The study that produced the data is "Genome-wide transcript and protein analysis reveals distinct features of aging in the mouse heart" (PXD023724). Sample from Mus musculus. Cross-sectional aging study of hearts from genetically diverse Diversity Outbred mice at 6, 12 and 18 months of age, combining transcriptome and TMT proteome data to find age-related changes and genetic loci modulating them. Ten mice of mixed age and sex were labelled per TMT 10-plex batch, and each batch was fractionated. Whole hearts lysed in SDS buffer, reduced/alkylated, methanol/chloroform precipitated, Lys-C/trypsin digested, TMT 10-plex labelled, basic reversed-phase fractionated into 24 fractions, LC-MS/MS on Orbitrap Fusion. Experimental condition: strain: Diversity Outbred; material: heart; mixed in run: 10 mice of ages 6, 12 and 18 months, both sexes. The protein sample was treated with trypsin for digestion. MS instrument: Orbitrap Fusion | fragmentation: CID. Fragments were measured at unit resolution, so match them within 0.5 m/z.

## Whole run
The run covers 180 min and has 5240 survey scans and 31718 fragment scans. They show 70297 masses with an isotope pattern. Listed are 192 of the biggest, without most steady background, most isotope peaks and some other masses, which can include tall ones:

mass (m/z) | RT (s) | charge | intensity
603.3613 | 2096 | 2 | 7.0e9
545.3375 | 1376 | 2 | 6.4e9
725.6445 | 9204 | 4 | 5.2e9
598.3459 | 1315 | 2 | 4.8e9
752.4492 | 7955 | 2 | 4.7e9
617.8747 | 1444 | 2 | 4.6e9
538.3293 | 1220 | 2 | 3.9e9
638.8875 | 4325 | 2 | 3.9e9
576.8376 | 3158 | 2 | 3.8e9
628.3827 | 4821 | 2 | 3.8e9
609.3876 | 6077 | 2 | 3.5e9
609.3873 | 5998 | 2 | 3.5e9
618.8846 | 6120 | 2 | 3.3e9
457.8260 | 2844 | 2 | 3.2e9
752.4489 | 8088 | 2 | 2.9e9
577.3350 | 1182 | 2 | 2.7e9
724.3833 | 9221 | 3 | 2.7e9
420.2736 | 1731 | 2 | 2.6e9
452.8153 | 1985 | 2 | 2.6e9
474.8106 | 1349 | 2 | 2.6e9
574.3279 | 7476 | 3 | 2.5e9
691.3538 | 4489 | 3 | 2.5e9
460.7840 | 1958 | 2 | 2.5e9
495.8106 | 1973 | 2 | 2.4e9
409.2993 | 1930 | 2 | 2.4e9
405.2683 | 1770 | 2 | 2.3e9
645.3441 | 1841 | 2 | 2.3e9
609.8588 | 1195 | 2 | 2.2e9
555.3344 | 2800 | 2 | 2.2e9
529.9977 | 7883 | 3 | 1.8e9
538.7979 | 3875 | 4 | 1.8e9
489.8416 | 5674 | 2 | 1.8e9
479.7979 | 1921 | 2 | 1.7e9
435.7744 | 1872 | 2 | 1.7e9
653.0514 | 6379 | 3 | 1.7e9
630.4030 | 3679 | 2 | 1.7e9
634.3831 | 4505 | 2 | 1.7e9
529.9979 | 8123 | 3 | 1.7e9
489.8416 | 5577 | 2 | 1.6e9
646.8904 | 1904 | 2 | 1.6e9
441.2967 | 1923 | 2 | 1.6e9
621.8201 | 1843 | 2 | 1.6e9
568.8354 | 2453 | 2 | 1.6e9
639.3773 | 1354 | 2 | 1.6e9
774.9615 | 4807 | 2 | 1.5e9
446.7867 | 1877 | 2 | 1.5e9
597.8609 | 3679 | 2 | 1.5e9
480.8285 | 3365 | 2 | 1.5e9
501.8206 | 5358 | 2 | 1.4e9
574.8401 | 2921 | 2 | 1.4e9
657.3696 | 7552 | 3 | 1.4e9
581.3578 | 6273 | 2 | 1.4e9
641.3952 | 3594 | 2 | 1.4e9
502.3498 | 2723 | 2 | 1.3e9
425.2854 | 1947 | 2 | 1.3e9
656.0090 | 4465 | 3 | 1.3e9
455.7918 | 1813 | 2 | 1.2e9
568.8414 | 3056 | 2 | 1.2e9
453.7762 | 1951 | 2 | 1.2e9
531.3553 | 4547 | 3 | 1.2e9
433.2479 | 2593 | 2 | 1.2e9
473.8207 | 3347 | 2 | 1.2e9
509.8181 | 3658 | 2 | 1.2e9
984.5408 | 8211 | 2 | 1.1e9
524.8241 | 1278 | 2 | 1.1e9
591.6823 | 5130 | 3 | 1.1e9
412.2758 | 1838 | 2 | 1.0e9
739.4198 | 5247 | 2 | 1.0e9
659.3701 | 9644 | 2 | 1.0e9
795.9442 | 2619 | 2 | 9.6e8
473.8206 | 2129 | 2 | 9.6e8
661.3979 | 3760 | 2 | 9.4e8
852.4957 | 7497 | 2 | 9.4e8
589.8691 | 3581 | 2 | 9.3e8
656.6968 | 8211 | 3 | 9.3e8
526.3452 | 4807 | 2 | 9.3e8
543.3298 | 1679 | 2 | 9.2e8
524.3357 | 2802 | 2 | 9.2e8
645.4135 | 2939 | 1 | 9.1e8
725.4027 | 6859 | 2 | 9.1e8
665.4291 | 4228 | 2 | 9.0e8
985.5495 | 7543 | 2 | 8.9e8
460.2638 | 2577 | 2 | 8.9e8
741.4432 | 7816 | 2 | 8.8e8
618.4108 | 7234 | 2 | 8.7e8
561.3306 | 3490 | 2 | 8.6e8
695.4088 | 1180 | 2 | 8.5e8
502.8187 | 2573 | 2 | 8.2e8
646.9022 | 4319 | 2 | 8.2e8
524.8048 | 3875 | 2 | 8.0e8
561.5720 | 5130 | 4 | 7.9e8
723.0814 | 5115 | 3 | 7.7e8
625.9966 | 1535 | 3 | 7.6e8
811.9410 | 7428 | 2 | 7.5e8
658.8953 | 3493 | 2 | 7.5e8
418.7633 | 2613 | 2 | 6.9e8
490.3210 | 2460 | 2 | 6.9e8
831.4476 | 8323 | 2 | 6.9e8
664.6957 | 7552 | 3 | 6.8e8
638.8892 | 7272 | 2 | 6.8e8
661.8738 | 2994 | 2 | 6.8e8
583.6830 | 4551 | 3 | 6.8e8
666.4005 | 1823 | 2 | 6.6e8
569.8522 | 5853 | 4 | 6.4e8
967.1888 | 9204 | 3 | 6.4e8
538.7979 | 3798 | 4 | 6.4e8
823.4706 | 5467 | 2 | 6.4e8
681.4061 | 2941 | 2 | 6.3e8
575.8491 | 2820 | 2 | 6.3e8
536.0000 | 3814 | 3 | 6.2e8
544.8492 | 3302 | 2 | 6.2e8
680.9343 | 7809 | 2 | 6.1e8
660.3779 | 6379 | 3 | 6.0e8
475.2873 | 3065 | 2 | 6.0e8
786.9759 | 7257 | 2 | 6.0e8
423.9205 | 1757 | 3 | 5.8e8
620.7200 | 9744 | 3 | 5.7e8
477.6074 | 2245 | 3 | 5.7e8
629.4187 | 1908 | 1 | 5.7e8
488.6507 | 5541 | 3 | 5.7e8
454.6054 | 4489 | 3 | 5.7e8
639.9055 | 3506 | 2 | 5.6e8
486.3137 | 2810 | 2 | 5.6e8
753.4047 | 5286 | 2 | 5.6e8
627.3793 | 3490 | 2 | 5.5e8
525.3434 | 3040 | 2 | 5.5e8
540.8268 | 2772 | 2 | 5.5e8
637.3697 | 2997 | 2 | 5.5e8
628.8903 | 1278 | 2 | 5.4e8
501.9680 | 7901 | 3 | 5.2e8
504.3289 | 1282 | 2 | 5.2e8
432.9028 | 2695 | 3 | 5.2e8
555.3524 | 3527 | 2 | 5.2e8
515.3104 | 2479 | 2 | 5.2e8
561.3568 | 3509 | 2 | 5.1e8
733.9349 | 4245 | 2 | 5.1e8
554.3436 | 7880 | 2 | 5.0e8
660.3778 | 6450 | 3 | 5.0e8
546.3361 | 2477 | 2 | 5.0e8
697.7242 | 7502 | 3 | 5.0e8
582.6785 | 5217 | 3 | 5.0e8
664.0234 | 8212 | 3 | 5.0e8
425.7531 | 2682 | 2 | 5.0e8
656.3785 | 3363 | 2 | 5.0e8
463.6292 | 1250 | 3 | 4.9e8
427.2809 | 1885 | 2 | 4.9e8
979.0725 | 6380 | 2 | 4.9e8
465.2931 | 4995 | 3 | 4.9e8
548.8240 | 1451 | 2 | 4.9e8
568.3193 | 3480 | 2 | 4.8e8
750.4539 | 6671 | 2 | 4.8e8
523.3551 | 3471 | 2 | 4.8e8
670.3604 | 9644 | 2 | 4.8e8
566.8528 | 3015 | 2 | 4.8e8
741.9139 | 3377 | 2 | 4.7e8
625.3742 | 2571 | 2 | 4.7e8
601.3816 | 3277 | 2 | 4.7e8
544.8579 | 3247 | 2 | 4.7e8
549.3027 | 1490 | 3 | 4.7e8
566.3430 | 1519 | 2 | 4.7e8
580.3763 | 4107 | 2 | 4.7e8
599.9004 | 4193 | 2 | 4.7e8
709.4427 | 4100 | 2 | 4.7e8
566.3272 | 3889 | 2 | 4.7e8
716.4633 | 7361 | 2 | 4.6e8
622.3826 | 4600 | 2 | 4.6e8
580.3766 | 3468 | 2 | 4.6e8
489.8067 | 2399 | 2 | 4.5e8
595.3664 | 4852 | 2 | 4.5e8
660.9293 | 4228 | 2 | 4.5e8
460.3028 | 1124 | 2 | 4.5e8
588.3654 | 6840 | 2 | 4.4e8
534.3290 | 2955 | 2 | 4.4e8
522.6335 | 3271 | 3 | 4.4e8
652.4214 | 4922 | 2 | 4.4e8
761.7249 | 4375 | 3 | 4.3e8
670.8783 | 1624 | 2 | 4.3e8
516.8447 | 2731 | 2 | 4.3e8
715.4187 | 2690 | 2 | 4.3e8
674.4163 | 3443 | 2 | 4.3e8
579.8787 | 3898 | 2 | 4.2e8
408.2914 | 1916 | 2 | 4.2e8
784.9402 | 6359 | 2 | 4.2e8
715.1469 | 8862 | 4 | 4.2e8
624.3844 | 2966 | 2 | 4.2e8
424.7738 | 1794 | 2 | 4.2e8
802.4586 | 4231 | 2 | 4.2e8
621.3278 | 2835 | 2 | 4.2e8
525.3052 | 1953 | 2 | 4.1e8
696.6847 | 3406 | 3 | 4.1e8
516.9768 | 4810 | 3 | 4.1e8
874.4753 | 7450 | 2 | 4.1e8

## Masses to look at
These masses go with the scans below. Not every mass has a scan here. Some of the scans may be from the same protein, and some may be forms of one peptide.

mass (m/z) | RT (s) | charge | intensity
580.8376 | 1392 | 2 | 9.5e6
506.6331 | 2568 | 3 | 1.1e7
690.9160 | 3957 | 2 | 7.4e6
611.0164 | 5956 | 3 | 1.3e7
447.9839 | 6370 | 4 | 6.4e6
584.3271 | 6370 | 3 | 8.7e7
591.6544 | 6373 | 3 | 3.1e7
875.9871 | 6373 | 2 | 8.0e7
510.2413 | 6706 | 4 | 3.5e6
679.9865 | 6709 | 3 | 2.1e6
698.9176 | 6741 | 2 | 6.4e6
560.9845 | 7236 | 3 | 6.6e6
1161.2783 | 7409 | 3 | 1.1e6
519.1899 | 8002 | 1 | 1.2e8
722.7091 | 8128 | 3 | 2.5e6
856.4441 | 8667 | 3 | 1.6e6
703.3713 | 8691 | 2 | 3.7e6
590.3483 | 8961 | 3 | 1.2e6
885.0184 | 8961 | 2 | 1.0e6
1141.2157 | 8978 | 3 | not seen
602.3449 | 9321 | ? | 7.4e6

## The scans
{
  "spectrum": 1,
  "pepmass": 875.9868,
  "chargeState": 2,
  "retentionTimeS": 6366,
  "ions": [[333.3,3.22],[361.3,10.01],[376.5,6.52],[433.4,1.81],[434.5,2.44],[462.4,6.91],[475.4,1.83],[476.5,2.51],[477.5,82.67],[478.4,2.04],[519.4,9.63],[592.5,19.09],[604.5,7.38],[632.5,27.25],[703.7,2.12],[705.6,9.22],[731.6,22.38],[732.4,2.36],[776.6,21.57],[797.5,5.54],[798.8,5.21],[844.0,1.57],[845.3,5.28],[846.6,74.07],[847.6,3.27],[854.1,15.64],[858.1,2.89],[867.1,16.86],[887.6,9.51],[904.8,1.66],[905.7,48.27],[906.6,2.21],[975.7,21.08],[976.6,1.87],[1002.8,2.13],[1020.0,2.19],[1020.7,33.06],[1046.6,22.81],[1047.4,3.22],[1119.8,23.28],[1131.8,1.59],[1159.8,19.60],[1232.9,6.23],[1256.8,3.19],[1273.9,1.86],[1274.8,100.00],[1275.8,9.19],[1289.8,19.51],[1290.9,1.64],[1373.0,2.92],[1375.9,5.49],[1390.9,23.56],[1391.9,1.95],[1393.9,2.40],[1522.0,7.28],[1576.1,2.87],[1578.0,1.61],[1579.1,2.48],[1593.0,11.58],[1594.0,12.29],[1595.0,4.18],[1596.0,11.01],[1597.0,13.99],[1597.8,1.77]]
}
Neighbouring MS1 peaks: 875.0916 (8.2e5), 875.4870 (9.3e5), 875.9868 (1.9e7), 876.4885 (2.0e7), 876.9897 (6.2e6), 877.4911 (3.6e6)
Rank 1: (tmt)-MTGLVDEAIDTK(tmt) (confident)
Source protein: Vinculin (Vcl, Q64727)
Explained peaks: a1 = 333.3, b1 = 361.3, y1 = 376.5, a2 = 434.5, b2 = 462.4, y2 = 477.5, y2 isotope = 478.4, b3 = 519.4, y3 = 592.5, a4 = 604.5, b4 = 632.5, y4 = 705.6, b5 = 731.6, b5 isotope = 732.4, y5 = 776.6, b6 = 846.6, b6 isotope = 847.6, parent-H2O++ = 867.1, y6-H2O = 887.6, y6 = 905.7, y6 isotope = 906.6, b7 = 975.7, b7 isotope = 976.6, y7-H2O = 1002.8, y7 = 1020.7, b8 = 1046.6, b8 isotope = 1047.4, y8 = 1119.8, b9 = 1159.8, y9 = 1232.9, b10-H2O = 1256.8, b10 = 1274.8, b10 isotope = 1275.8, y10 = 1289.8, y10 isotope = 1290.9, y11-H2O = 1373.0, b11 = 1375.9, y11 = 1390.9, y11 isotope = 1391.9

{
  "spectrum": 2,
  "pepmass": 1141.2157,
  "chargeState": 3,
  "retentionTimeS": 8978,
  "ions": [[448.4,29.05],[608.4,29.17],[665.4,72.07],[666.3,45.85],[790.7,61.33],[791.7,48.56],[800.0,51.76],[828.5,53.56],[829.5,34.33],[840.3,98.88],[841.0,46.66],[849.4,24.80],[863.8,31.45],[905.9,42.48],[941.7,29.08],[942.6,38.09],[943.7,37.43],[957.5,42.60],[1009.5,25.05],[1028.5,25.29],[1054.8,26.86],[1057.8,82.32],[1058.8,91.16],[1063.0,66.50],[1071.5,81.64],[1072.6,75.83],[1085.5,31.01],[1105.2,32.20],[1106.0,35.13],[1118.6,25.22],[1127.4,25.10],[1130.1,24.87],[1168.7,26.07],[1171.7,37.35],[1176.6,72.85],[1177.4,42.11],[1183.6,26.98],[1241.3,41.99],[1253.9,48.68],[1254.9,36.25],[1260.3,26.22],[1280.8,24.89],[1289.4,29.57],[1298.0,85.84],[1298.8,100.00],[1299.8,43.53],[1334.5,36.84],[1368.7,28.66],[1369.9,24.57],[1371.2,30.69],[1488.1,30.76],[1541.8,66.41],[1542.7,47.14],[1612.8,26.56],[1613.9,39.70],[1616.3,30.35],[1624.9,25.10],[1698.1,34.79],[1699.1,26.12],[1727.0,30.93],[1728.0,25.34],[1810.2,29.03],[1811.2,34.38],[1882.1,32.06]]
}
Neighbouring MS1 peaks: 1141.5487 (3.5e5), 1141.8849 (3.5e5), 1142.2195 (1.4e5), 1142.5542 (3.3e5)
Rank 1: (tmt)-EALVNWDPVDQTVLANEQVNEYGC(cam)SWR (confident)
Source protein: Probable leucine--tRNA ligase, mitochondrial (Lars2, Q8VDC0)
Explained peaks: y3 = 448.4, y4 = 608.4, y5 = 665.4, y6 = 828.5, y6 isotope = 829.5, b13-H2O++ = 840.3, y14++ = 863.8, b14++ = 905.9, b6 = 942.6, y7 = 957.5, b7 = 1057.8, b17++ = 1063.0, y8 = 1071.5, y18++ = 1085.5, b19++ = 1176.6, b9 = 1253.9, b9 isotope = 1254.9, y10-H2O = 1280.8, b21++ = 1298.0, y10 = 1298.8, y10 isotope = 1299.8, b10 = 1368.7, b10 isotope = 1369.9, b24++ = 1488.1, y12 = 1541.8, y12 isotope = 1542.7, y13 = 1612.8, b14 = 1810.2, b14 isotope = 1811.2

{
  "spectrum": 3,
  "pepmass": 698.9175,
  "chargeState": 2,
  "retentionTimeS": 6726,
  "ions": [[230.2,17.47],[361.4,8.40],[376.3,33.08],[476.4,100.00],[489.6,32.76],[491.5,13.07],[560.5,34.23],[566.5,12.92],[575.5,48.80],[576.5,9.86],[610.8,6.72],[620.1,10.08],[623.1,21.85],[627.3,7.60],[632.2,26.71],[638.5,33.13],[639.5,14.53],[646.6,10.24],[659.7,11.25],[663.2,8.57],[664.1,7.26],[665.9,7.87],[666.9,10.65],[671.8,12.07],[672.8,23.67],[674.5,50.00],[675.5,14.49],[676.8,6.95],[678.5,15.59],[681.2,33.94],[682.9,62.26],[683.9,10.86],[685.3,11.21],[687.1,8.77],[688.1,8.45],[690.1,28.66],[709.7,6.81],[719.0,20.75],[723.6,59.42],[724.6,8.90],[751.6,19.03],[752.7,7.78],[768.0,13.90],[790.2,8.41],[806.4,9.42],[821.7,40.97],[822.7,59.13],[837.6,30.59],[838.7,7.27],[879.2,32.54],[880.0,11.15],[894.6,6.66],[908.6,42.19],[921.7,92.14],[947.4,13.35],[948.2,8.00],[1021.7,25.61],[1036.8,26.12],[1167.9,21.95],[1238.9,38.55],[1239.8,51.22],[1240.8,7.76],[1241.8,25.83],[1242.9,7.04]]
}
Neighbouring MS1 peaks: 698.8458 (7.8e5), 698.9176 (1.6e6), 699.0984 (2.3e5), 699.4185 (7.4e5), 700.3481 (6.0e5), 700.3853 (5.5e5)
Rank 1: (tmt)-MDVVYALK(tmt) (confident)
Source protein: Histone H4 (H4c1, P62806)
Explained peaks: b1 = 361.4, y1 = 376.3, b2 = 476.4, y2 = 489.6, y3 = 560.5, b3 = 575.5, b3 isotope = 576.5, b4 = 674.5, b4 isotope = 675.5, parent-H2O++ = 690.1, y4 = 723.6, y4 isotope = 724.6, y5 = 822.7, b5 = 837.6, b5 isotope = 838.7, b6 = 908.6, y6 = 921.7, b7 = 1021.7, y7 = 1036.8

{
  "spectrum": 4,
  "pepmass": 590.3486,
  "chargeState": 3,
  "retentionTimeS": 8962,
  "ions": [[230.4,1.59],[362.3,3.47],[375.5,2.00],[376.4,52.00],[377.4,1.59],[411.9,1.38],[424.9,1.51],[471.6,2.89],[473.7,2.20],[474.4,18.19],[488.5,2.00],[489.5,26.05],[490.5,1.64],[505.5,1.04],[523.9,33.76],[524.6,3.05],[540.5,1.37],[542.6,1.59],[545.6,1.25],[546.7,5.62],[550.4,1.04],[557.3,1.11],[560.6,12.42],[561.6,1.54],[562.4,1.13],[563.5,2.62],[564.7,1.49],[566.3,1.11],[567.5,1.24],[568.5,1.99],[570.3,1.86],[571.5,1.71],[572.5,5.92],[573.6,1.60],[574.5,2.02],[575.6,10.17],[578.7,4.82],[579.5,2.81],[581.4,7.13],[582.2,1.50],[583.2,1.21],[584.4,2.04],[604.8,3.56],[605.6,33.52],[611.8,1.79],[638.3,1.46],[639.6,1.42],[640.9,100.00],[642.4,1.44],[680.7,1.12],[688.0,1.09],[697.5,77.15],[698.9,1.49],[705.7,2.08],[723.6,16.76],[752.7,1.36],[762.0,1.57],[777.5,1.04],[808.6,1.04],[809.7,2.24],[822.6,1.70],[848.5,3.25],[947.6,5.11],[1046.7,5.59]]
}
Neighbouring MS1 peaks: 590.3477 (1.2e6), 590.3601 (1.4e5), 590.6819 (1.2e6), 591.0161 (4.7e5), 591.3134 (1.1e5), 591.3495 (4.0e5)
Compared with scan 3, this peptide measures about 372.20 Da heavier. The peaks in common include that scan's y1, y2, y3 and y4. Shifted by that mass: scan 3's b2 to 848.5 (b6 here), b3 to 947.6 (b7 here), b4 to 1046.7 (b8 here).
Rank 1: (tmt)-TVTAMDVVYALK(tmt) (confident)
Source protein: Histone H4 (H4c1, P62806)
Explained peaks: y4++ = 362.3, y1 = 376.4, y1 isotope = 377.4, y2-H2O = 471.6, b7++ = 474.4, y2 = 489.5, y2 isotope = 490.5, b8++ = 523.9, y3 = 560.6, y3 isotope = 561.6, a4 = 574.5, y8-H2O++ = 575.6, b9++ = 605.6, b10++ = 640.9, b11++ = 697.5, y4 = 723.6, b6 = 848.5, b7 = 947.6, b8 = 1046.7

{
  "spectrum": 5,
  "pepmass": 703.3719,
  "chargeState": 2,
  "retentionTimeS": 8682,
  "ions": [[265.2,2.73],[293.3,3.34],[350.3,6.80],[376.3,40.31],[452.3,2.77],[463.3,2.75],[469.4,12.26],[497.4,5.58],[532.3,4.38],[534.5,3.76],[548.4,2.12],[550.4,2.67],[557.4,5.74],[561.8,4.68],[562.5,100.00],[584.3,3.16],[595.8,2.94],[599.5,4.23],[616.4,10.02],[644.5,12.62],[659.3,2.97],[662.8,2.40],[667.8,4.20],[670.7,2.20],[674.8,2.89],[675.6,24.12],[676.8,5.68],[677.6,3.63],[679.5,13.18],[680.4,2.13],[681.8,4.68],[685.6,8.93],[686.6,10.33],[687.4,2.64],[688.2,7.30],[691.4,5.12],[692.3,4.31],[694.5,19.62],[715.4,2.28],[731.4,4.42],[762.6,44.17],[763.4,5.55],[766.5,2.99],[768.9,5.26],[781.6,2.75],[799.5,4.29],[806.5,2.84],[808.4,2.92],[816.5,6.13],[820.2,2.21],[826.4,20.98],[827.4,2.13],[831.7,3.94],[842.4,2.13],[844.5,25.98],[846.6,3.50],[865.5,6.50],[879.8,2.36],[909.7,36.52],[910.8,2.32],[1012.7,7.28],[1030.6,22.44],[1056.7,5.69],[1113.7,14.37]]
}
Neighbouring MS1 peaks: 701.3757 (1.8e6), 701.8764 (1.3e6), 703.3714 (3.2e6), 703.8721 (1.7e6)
Rank 1: YEGFFSLWK(tmt) (confident)
Source protein: Mitochondrial 2-oxoglutarate/malate carrier protein (Slc25a11, Q9CR62)
Explained peaks: a2 = 265.2, b2 = 293.3, b3 = 350.3, y1 = 376.3, a4 = 469.4, b4 = 497.4, y7++ = 557.4, y2 = 562.5, a5 = 616.4, b5 = 644.5, y3 = 675.6, parent-H2O++ = 694.5, b6 = 731.4, y4 = 762.6, a7 = 816.5, b7-H2O = 826.4, b7-H2O isotope = 827.4, b7 = 844.5, y5 = 909.7, y5 isotope = 910.8, b8 = 1030.6, y6 = 1056.7, y7 = 1113.7

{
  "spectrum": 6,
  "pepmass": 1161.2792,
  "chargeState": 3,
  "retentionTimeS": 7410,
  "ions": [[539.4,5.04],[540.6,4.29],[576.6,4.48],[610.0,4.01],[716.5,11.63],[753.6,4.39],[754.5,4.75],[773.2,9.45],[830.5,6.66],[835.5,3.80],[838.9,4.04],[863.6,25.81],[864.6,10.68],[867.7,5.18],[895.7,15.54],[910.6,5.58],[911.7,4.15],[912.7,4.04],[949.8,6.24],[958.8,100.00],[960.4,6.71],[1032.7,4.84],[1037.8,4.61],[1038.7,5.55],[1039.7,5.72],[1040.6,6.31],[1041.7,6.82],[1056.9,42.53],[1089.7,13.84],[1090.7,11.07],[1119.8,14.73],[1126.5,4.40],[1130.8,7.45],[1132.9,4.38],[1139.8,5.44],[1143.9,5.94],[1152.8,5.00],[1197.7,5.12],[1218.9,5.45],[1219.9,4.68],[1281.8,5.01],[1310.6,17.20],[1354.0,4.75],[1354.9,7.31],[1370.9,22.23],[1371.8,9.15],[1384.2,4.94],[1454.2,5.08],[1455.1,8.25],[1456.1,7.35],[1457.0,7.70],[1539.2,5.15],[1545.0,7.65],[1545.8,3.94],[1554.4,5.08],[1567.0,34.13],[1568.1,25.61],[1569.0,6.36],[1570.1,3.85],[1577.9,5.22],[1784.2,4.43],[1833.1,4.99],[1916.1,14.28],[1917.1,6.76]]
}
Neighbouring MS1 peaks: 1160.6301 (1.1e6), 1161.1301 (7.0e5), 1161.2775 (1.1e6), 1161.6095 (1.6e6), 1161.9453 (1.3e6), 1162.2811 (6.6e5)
Rank 1: (tmt)-VTGTQFPEAPLPVPC(cam)NPNDVSHGYVTVK(tmt) (probable)
Source protein: Bifunctional epoxide hydrolase 2 (Ephx2, P34914)
Explained peaks: y3 = 576.6, y9++ = 610.0, b5 = 716.5, y12++ = 773.2, b6 = 863.6, b6 isotope = 864.6, y6 = 895.7, y15++ = 958.8, y7 = 1032.7, y17++ = 1056.9, b8 = 1089.7, b8 isotope = 1090.7, y8 = 1119.8, y19-H2O++ = 1152.8, y9 = 1218.9, y9 isotope = 1219.9, y22++ = 1310.6, b11 = 1370.9, b11 isotope = 1371.8, y12 = 1545.0, y12 isotope = 1545.8, b13 = 1567.0, b13 isotope = 1568.1, y15 = 1916.1, y15 isotope = 1917.1

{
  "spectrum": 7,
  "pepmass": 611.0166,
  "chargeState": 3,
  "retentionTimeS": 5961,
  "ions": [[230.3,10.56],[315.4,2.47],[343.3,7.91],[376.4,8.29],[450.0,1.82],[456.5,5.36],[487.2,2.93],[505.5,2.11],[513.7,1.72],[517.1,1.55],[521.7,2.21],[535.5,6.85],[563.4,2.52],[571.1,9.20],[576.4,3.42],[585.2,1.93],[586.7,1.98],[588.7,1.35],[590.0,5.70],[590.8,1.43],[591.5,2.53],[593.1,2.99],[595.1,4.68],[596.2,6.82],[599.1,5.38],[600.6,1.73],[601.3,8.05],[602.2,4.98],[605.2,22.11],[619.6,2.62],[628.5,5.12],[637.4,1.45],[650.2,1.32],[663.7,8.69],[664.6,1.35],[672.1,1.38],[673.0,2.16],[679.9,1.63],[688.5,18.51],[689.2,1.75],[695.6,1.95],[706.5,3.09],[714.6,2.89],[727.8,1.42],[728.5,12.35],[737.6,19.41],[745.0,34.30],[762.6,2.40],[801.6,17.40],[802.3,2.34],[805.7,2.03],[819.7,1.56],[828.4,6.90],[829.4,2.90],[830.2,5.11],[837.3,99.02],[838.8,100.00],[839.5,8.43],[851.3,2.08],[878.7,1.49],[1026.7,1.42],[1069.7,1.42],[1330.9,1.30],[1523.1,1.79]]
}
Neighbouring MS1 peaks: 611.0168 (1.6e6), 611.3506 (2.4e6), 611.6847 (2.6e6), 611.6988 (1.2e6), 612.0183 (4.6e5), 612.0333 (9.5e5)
Rank 1: not identified

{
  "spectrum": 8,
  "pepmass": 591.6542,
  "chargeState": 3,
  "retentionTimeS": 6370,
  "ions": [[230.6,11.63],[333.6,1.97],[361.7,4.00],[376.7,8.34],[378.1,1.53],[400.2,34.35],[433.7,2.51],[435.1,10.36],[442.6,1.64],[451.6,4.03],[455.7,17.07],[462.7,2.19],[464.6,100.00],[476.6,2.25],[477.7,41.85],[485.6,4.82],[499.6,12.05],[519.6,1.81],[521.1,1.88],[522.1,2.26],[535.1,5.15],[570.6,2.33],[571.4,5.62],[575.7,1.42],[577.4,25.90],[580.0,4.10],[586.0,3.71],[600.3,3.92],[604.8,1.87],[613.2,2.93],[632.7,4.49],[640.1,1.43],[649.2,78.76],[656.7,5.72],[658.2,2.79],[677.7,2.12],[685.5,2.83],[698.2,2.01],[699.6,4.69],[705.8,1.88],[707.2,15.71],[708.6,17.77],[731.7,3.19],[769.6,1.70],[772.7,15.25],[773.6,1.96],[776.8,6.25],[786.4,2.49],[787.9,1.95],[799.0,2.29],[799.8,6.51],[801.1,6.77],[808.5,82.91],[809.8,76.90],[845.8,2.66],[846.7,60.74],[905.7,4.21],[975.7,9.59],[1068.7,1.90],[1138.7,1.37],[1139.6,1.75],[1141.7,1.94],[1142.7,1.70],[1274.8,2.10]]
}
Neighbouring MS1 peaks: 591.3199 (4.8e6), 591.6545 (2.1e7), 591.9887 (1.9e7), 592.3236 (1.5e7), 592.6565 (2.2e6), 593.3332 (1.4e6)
Compared with scan 1, this peptide measures about 21.98 Da heavier. Recurring here: that scan's b1, b2, b4, b5, b6, y1, y2 and y5.
Rank 1: (tmt)-MTGLVDEAIDTK(tmt), carrying a sodium ion in place of a proton (+21.982 Da) at an undetermined site (probable)
Source protein: Vinculin (Vcl, Q64727)
Explained peaks: b1 = 361.7, y1 = 376.7, y6-H2O++ = 455.7, b2 = 462.7, y6++ = 464.6, y2 = 477.7, b7++ = 499.6, y7++ = 522.1, b8++ = 535.1, y8++ = 571.4, parent-H2O+++ = 586.0, b4 = 632.7, b10++ = 649.2, y10++ = 656.7, y11-H2O++ = 698.2, b11++ = 699.6, y11++ = 707.2, b5 = 731.7, y5 = 776.8, b6 = 846.7

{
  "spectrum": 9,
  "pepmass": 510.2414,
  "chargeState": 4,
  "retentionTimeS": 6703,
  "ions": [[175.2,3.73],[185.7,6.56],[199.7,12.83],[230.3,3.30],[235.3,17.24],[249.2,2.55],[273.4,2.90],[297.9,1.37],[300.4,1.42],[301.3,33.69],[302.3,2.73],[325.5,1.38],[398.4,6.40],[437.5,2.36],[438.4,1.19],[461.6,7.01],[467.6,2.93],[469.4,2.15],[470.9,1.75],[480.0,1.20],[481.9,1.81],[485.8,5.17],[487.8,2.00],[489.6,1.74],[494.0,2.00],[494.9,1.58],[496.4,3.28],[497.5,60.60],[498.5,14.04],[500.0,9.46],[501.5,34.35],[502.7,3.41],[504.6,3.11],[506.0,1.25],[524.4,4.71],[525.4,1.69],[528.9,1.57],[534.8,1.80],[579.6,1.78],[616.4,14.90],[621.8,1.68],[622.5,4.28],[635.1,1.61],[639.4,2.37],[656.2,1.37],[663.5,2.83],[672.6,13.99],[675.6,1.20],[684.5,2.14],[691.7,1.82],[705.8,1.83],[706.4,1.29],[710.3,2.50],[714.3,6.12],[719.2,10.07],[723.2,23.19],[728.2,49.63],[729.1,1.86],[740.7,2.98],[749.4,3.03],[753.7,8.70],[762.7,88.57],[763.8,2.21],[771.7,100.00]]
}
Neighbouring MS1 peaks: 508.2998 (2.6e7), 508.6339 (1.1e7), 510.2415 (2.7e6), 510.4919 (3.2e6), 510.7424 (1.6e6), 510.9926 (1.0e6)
Rank 1: (tmt)-APVPTGEVYFADSFDR, carrying a calcium ion in place of two protons (+37.947 Da) at an undetermined site (probable)
Source protein: Calnexin (Canx, P35564)
Explained peaks: y1 = 175.2, b2++ = 199.7, a1 = 273.4, b1 = 301.3, b2 = 398.4, a3 = 469.4, b3 = 497.5, b3 isotope = 498.5, y4 = 524.4, y4 isotope = 525.4, y5 = 639.4, y11++ = 672.6, y12++ = 723.2, y13++ = 771.7

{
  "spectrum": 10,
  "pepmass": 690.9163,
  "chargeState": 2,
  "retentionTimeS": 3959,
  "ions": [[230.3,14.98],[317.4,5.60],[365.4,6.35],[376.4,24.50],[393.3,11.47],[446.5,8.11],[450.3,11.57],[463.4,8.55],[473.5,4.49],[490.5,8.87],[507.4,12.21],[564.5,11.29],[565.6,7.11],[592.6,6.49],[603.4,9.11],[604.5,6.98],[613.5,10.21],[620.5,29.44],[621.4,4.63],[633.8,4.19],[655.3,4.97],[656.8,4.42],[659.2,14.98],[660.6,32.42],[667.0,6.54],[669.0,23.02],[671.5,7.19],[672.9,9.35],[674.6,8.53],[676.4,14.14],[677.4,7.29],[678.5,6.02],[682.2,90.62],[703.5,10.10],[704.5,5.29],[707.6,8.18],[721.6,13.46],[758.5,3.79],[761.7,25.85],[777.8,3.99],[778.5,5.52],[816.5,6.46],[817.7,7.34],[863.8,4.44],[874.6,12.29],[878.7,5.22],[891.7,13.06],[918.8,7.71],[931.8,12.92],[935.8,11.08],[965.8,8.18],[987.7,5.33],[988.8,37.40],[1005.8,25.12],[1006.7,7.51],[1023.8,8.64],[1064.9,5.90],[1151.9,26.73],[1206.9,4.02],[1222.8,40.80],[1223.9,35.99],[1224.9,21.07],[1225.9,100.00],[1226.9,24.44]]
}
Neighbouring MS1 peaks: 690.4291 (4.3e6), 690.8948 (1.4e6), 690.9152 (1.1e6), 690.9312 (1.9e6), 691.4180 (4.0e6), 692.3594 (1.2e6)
Rank 1: (tmt)-YGGLTGLNK(tmt) (confident)
Source protein: Phosphoglycerate mutase 2 (Pgam2, O70250) (or a close relative)
Explained peaks: a1 = 365.4, y1 = 376.4, b1 = 393.3, b2 = 450.3, y2-NH3 = 473.5, y2 = 490.5, b3 = 507.4, a4 = 592.6, b4 = 620.5, b4 isotope = 621.4, y4 = 660.6, parent-H2O++ = 682.2, b5-H2O = 703.5, b5-H2O isotope = 704.5, b5 = 721.6, y5 = 761.7, b6 = 778.5, b7 = 891.7, y7 = 931.8, b8-H2O = 987.7, y8 = 988.8, b8 = 1005.8, b8 isotope = 1006.7

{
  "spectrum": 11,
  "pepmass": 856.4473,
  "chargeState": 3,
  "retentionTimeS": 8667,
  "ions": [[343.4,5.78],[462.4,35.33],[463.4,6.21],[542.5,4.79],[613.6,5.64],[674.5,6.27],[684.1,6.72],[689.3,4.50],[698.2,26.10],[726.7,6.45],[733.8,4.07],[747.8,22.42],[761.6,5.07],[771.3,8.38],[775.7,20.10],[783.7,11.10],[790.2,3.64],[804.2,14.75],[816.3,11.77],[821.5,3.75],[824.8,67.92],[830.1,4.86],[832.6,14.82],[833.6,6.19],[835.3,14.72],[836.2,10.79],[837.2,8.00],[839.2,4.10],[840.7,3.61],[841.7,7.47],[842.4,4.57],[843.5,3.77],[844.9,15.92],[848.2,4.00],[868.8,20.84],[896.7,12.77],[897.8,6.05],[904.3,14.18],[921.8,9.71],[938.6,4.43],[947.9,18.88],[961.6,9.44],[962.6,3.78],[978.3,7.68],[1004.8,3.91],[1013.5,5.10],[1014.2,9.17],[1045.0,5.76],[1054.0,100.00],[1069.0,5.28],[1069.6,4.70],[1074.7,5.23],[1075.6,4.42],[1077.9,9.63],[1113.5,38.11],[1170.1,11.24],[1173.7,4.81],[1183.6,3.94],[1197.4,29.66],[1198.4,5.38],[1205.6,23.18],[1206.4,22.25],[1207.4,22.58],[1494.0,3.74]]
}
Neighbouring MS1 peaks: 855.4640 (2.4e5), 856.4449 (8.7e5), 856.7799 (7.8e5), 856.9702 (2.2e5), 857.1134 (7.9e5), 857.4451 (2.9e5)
Rank 1: (tmt)-LAQALGLPYSEVIEASPDGTER plus a sodium ion in place of a proton (+21.982 Da), site not determined (probable)
Source protein: Probable leucine--tRNA ligase, mitochondrial (Lars2, Q8VDC0)
Explained peaks: b1 = 343.4, y4 = 462.4, y4 isotope = 463.4, b3 = 542.5, b4 = 613.6, y6 = 674.5, b11++ = 698.2, b5 = 726.7, b12++ = 747.8, y7 = 761.6, b6 = 783.7, b13++ = 804.2, y8 = 832.6, y8 isotope = 833.6, b14++ or a7 = 868.8, b7 = 896.7, b7 isotope = 897.8, b15++ = 904.3, y17++ = 921.8, b16-H2O++ = 938.6, b16++ = 947.9, y9 = 961.6, y9 isotope = 962.6, y18++ = 978.3, y19++ = 1013.5, b18++ = 1054.0, y10 = 1074.7, y10 isotope = 1075.6, y20++ = 1077.9, y21++ = 1113.5, y11 = 1173.7, b21++ = 1197.4, b12 = 1494.0

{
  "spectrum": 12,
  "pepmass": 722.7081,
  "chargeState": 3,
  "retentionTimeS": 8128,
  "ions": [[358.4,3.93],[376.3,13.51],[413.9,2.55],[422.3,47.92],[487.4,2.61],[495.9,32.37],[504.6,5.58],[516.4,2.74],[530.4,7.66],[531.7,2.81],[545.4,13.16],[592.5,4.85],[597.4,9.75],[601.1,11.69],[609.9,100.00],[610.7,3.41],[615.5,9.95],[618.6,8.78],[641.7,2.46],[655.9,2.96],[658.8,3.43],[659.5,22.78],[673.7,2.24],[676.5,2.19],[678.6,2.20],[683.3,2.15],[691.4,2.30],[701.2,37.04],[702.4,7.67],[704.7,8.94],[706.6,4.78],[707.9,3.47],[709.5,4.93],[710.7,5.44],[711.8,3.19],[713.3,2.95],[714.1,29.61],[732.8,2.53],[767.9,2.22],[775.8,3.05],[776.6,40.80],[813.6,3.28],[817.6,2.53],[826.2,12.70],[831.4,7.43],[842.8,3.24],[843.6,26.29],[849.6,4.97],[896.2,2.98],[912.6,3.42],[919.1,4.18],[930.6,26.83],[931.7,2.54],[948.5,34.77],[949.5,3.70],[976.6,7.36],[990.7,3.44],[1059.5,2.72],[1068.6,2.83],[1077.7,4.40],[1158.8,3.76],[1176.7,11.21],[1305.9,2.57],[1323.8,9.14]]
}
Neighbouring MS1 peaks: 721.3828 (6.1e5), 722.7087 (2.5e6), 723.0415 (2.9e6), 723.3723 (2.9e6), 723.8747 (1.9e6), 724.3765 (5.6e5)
Rank 1: TIDWVSFVEVM(ox)PQNQK(tmt) (confident)
Source protein: ATP synthase peripheral stalk subunit d, mitochondrial (Atp5pd, Q9DCX2)
Explained peaks: y1-H2O = 358.4, y1 = 376.3, y5++ = 422.3, y6++ = 495.9, y2 = 504.6, b4 = 516.4, y7++ = 545.4, b5-H2O = 597.4, y8-H2O++ = 601.1, y8++ = 609.9, b5 = 615.5, y3 = 618.6, y9++ = 659.5, y11++ = 776.6, y12++ = 826.2, y5 = 843.6, b7 = 849.6, b15++ = 896.2, y13++ = 919.1, b8-H2O = 930.6, b8-H2O isotope = 931.7, b8 = 948.5, b8 isotope = 949.5, y14++ = 976.6, y6 = 990.7, b9 = 1077.7, b10 = 1176.7, b11 = 1323.8

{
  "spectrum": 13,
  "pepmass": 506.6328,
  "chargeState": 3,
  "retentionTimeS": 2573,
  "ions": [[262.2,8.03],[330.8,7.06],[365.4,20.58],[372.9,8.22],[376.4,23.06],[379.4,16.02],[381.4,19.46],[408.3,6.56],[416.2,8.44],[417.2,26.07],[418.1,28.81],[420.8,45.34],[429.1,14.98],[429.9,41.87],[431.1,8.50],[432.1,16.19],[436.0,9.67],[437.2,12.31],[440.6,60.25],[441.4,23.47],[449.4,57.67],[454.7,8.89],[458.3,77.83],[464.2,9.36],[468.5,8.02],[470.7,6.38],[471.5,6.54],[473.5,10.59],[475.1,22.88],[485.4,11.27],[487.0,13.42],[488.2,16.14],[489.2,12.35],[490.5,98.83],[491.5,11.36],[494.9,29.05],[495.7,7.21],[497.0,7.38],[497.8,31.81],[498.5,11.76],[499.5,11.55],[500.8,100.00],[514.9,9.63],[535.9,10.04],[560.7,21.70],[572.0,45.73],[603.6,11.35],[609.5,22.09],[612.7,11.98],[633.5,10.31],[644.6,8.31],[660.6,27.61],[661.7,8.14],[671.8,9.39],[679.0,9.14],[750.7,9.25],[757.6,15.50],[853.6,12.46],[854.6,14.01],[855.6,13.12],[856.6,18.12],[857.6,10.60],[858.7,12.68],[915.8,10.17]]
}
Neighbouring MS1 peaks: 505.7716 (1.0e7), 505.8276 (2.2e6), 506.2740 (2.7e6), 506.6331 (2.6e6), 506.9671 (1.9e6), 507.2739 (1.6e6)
Relative to scan 10, this peptide measures about 137.06 Da heavier. The peaks in common include scan 10's y1, y2 and y4. Moved by the same mass: scan 10's b4 to 757.6 (b5 here), b5 to 858.7 (b6 here), b6 to 915.8 (b7 here).
Rank 1: (tmt)-HYGGLTGLNK(tmt) (confident)
Source protein: Phosphoglycerate mutase 2 (Pgam2, O70250) (or a close relative)
Explained peaks: y4++ = 330.8, y1 = 376.4, b5++ = 379.4, y5++ = 381.4, b6-H2O++ = 420.8, b6++ = 429.9, b7-H2O++ = 449.4, b7++ = 458.3, y2-NH3 = 473.5, y2 = 490.5, y2 isotope = 491.5, y8++ = 494.9, parent-H2O+++ = 500.8, b8++ = 514.9, b9++ = 572.0, y3 = 603.6, y4 = 660.6, y4 isotope = 661.7, b5 = 757.6, b6 = 858.7, b7 = 915.8

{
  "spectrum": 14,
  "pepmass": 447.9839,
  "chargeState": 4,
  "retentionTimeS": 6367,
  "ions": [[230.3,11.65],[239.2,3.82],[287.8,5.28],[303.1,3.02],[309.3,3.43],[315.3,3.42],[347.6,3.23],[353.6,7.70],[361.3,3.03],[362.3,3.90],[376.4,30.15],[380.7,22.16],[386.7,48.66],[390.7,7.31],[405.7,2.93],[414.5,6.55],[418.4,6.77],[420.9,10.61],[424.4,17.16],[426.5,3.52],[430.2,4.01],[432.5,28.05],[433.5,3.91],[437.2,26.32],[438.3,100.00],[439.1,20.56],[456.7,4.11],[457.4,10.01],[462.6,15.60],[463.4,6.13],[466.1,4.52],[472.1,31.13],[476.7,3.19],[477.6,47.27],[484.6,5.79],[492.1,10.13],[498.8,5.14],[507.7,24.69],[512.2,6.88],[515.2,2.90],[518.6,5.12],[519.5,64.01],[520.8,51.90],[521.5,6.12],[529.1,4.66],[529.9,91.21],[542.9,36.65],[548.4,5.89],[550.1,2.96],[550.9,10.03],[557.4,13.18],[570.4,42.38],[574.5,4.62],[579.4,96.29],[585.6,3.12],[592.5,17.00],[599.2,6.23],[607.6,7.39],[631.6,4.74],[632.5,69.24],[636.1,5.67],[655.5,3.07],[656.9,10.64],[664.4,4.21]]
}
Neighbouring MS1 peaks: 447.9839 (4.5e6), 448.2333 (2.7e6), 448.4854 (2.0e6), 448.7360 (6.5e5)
Compared with scan 1, this peptide measures about 37.95 Da heavier. The peaks in common include scan 1's b1, b3, b4, y1, y2 and y3.
Rank 1: (tmt)-MTGLVDEAIDTK(tmt) with a calcium ion in place of two protons (+37.947 Da); the site is not settled (probable)
Source protein: Vinculin (Vcl, Q64727)
Explained peaks: b1 = 361.3, y1 = 376.4, y2 = 477.6, b7++ = 507.7, b3 = 519.5, y7++ = 529.9, b8++ = 542.9, y3-H2O = 574.5, y8++ = 579.4, y3 = 592.5, b4 = 632.5, b10++ = 656.9, y10++ = 664.4

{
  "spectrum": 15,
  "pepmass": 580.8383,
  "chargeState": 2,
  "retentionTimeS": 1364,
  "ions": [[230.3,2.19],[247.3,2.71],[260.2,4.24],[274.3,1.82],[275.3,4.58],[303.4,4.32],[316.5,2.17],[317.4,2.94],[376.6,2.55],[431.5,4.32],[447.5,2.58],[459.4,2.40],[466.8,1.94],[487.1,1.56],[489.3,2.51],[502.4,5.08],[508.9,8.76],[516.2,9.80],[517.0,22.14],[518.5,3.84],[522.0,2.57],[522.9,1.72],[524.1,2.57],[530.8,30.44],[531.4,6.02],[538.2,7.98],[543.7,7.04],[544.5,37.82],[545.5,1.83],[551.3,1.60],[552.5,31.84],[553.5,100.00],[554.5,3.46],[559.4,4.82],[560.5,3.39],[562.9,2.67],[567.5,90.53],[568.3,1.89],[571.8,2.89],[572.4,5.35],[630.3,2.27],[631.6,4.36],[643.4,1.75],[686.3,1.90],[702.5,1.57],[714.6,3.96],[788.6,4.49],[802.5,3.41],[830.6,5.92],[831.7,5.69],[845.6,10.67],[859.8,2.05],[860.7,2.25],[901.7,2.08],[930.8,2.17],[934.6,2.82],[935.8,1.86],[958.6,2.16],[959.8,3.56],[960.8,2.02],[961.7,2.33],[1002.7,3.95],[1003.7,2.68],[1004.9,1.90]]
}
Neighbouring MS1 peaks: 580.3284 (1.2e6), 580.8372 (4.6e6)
Rank 1: (tmt)-ANDSPAK(tmt) (probable)
Source protein: Mitogen-activated protein kinase kinase kinase kinase 4 (Map4k4, P97820)
Explained peaks: y1 = 376.6, y2 = 447.5, a3 = 502.4, b3 = 530.8, y3 = 544.5, y3 isotope = 545.5, y4 = 631.6, b5 = 714.6, y6 = 860.7

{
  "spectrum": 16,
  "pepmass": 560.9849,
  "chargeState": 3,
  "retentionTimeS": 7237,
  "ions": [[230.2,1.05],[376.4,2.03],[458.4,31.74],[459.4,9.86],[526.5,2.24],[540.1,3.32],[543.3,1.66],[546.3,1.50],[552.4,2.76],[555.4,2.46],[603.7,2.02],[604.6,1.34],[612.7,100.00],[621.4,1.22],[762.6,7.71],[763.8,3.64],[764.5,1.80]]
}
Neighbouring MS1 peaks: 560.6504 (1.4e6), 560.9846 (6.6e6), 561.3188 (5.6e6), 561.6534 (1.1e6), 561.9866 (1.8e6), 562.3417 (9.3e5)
Rank 1: (tmt)-LDPGAIMEQVK(tmt) with a sodium ion in place of a proton (+21.982 Da) (unlocalised) (probable)
Source protein: Mitochondrial import inner membrane translocase subunit Tim13 (Timm13, P62075)
Explained peaks: y1 = 376.4, b2 = 458.4, b2 isotope = 459.4, y7-H2O++ = 526.5, b8++ = 540.1, b3 = 555.4, y9++ = 612.7

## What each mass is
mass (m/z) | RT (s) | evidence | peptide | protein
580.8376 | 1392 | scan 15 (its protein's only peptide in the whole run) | (tmt)-ANDSPAK(tmt) | Map4k4 (rests on one peptide)
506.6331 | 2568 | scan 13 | (tmt)-HYGGLTGLNK(tmt) | Pgam2 (or a close relative)
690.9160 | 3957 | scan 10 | (tmt)-YGGLTGLNK(tmt) | Pgam2 (or a close relative)
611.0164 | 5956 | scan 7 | unknown | -
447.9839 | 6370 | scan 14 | (tmt)-MTGLVDEAIDTK(tmt) with a calcium ion in place of two protons (+37.947 Da); the site is not settled | Vcl
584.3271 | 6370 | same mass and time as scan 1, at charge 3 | (tmt)-MTGLVDEAIDTK(tmt) | Vcl
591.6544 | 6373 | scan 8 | (tmt)-MTGLVDEAIDTK(tmt) and a sodium ion in place of a proton (+21.982 Da), position not fixed by the fragments | Vcl
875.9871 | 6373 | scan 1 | (tmt)-MTGLVDEAIDTK(tmt) | Vcl
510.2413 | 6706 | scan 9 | (tmt)-APVPTGEVYFADSFDR with a calcium ion in place of two protons (+37.947 Da) (unlocalised) | Canx
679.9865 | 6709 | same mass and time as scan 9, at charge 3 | (tmt)-APVPTGEVYFADSFDR with a calcium ion in place of two protons (+37.947 Da); the site is not settled | Canx
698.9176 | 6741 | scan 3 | (tmt)-MDVVYALK(tmt) | H4c1
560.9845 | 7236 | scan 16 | (tmt)-LDPGAIMEQVK(tmt) + a sodium ion in place of a proton (+21.982 Da) (site open) | Timm13
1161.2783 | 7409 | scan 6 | (tmt)-VTGTQFPEAPLPVPC(cam)NPNDVSHGYVTVK(tmt) | Ephx2
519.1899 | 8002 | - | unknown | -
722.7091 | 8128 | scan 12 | TIDWVSFVEVM(ox)PQNQK(tmt) | Atp5pd
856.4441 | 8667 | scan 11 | (tmt)-LAQALGLPYSEVIEASPDGTER plus a sodium ion in place of a proton (+21.982 Da), site not determined | Lars2
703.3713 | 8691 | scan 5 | YEGFFSLWK(tmt) | Slc25a11
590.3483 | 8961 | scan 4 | (tmt)-TVTAMDVVYALK(tmt) | H4c1
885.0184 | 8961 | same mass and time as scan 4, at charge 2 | (tmt)-TVTAMDVVYALK(tmt) | H4c1
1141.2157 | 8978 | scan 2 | (tmt)-EALVNWDPVDQTVLANEQVNEYGC(cam)SWR | Lars2
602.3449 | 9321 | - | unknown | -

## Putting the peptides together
- Scans 2 and 11: 2 peptides of Probable leucine--tRNA ligase, mitochondrial (Lars2, Q8VDC0). These scans cover residues 201-227 and 385-406 of its 902 residues.
- Scans 3 and 4: 2 peptides of Histone H4 (H4c1, P62806). These scans cover residues 81-92 of its 103 residues.
- Scans 10 and 13: 2 peptides of Phosphoglycerate mutase 2 (Pgam2, O70250). These scans cover residues 91-100 of its 253 residues. Each could also come from a close relative.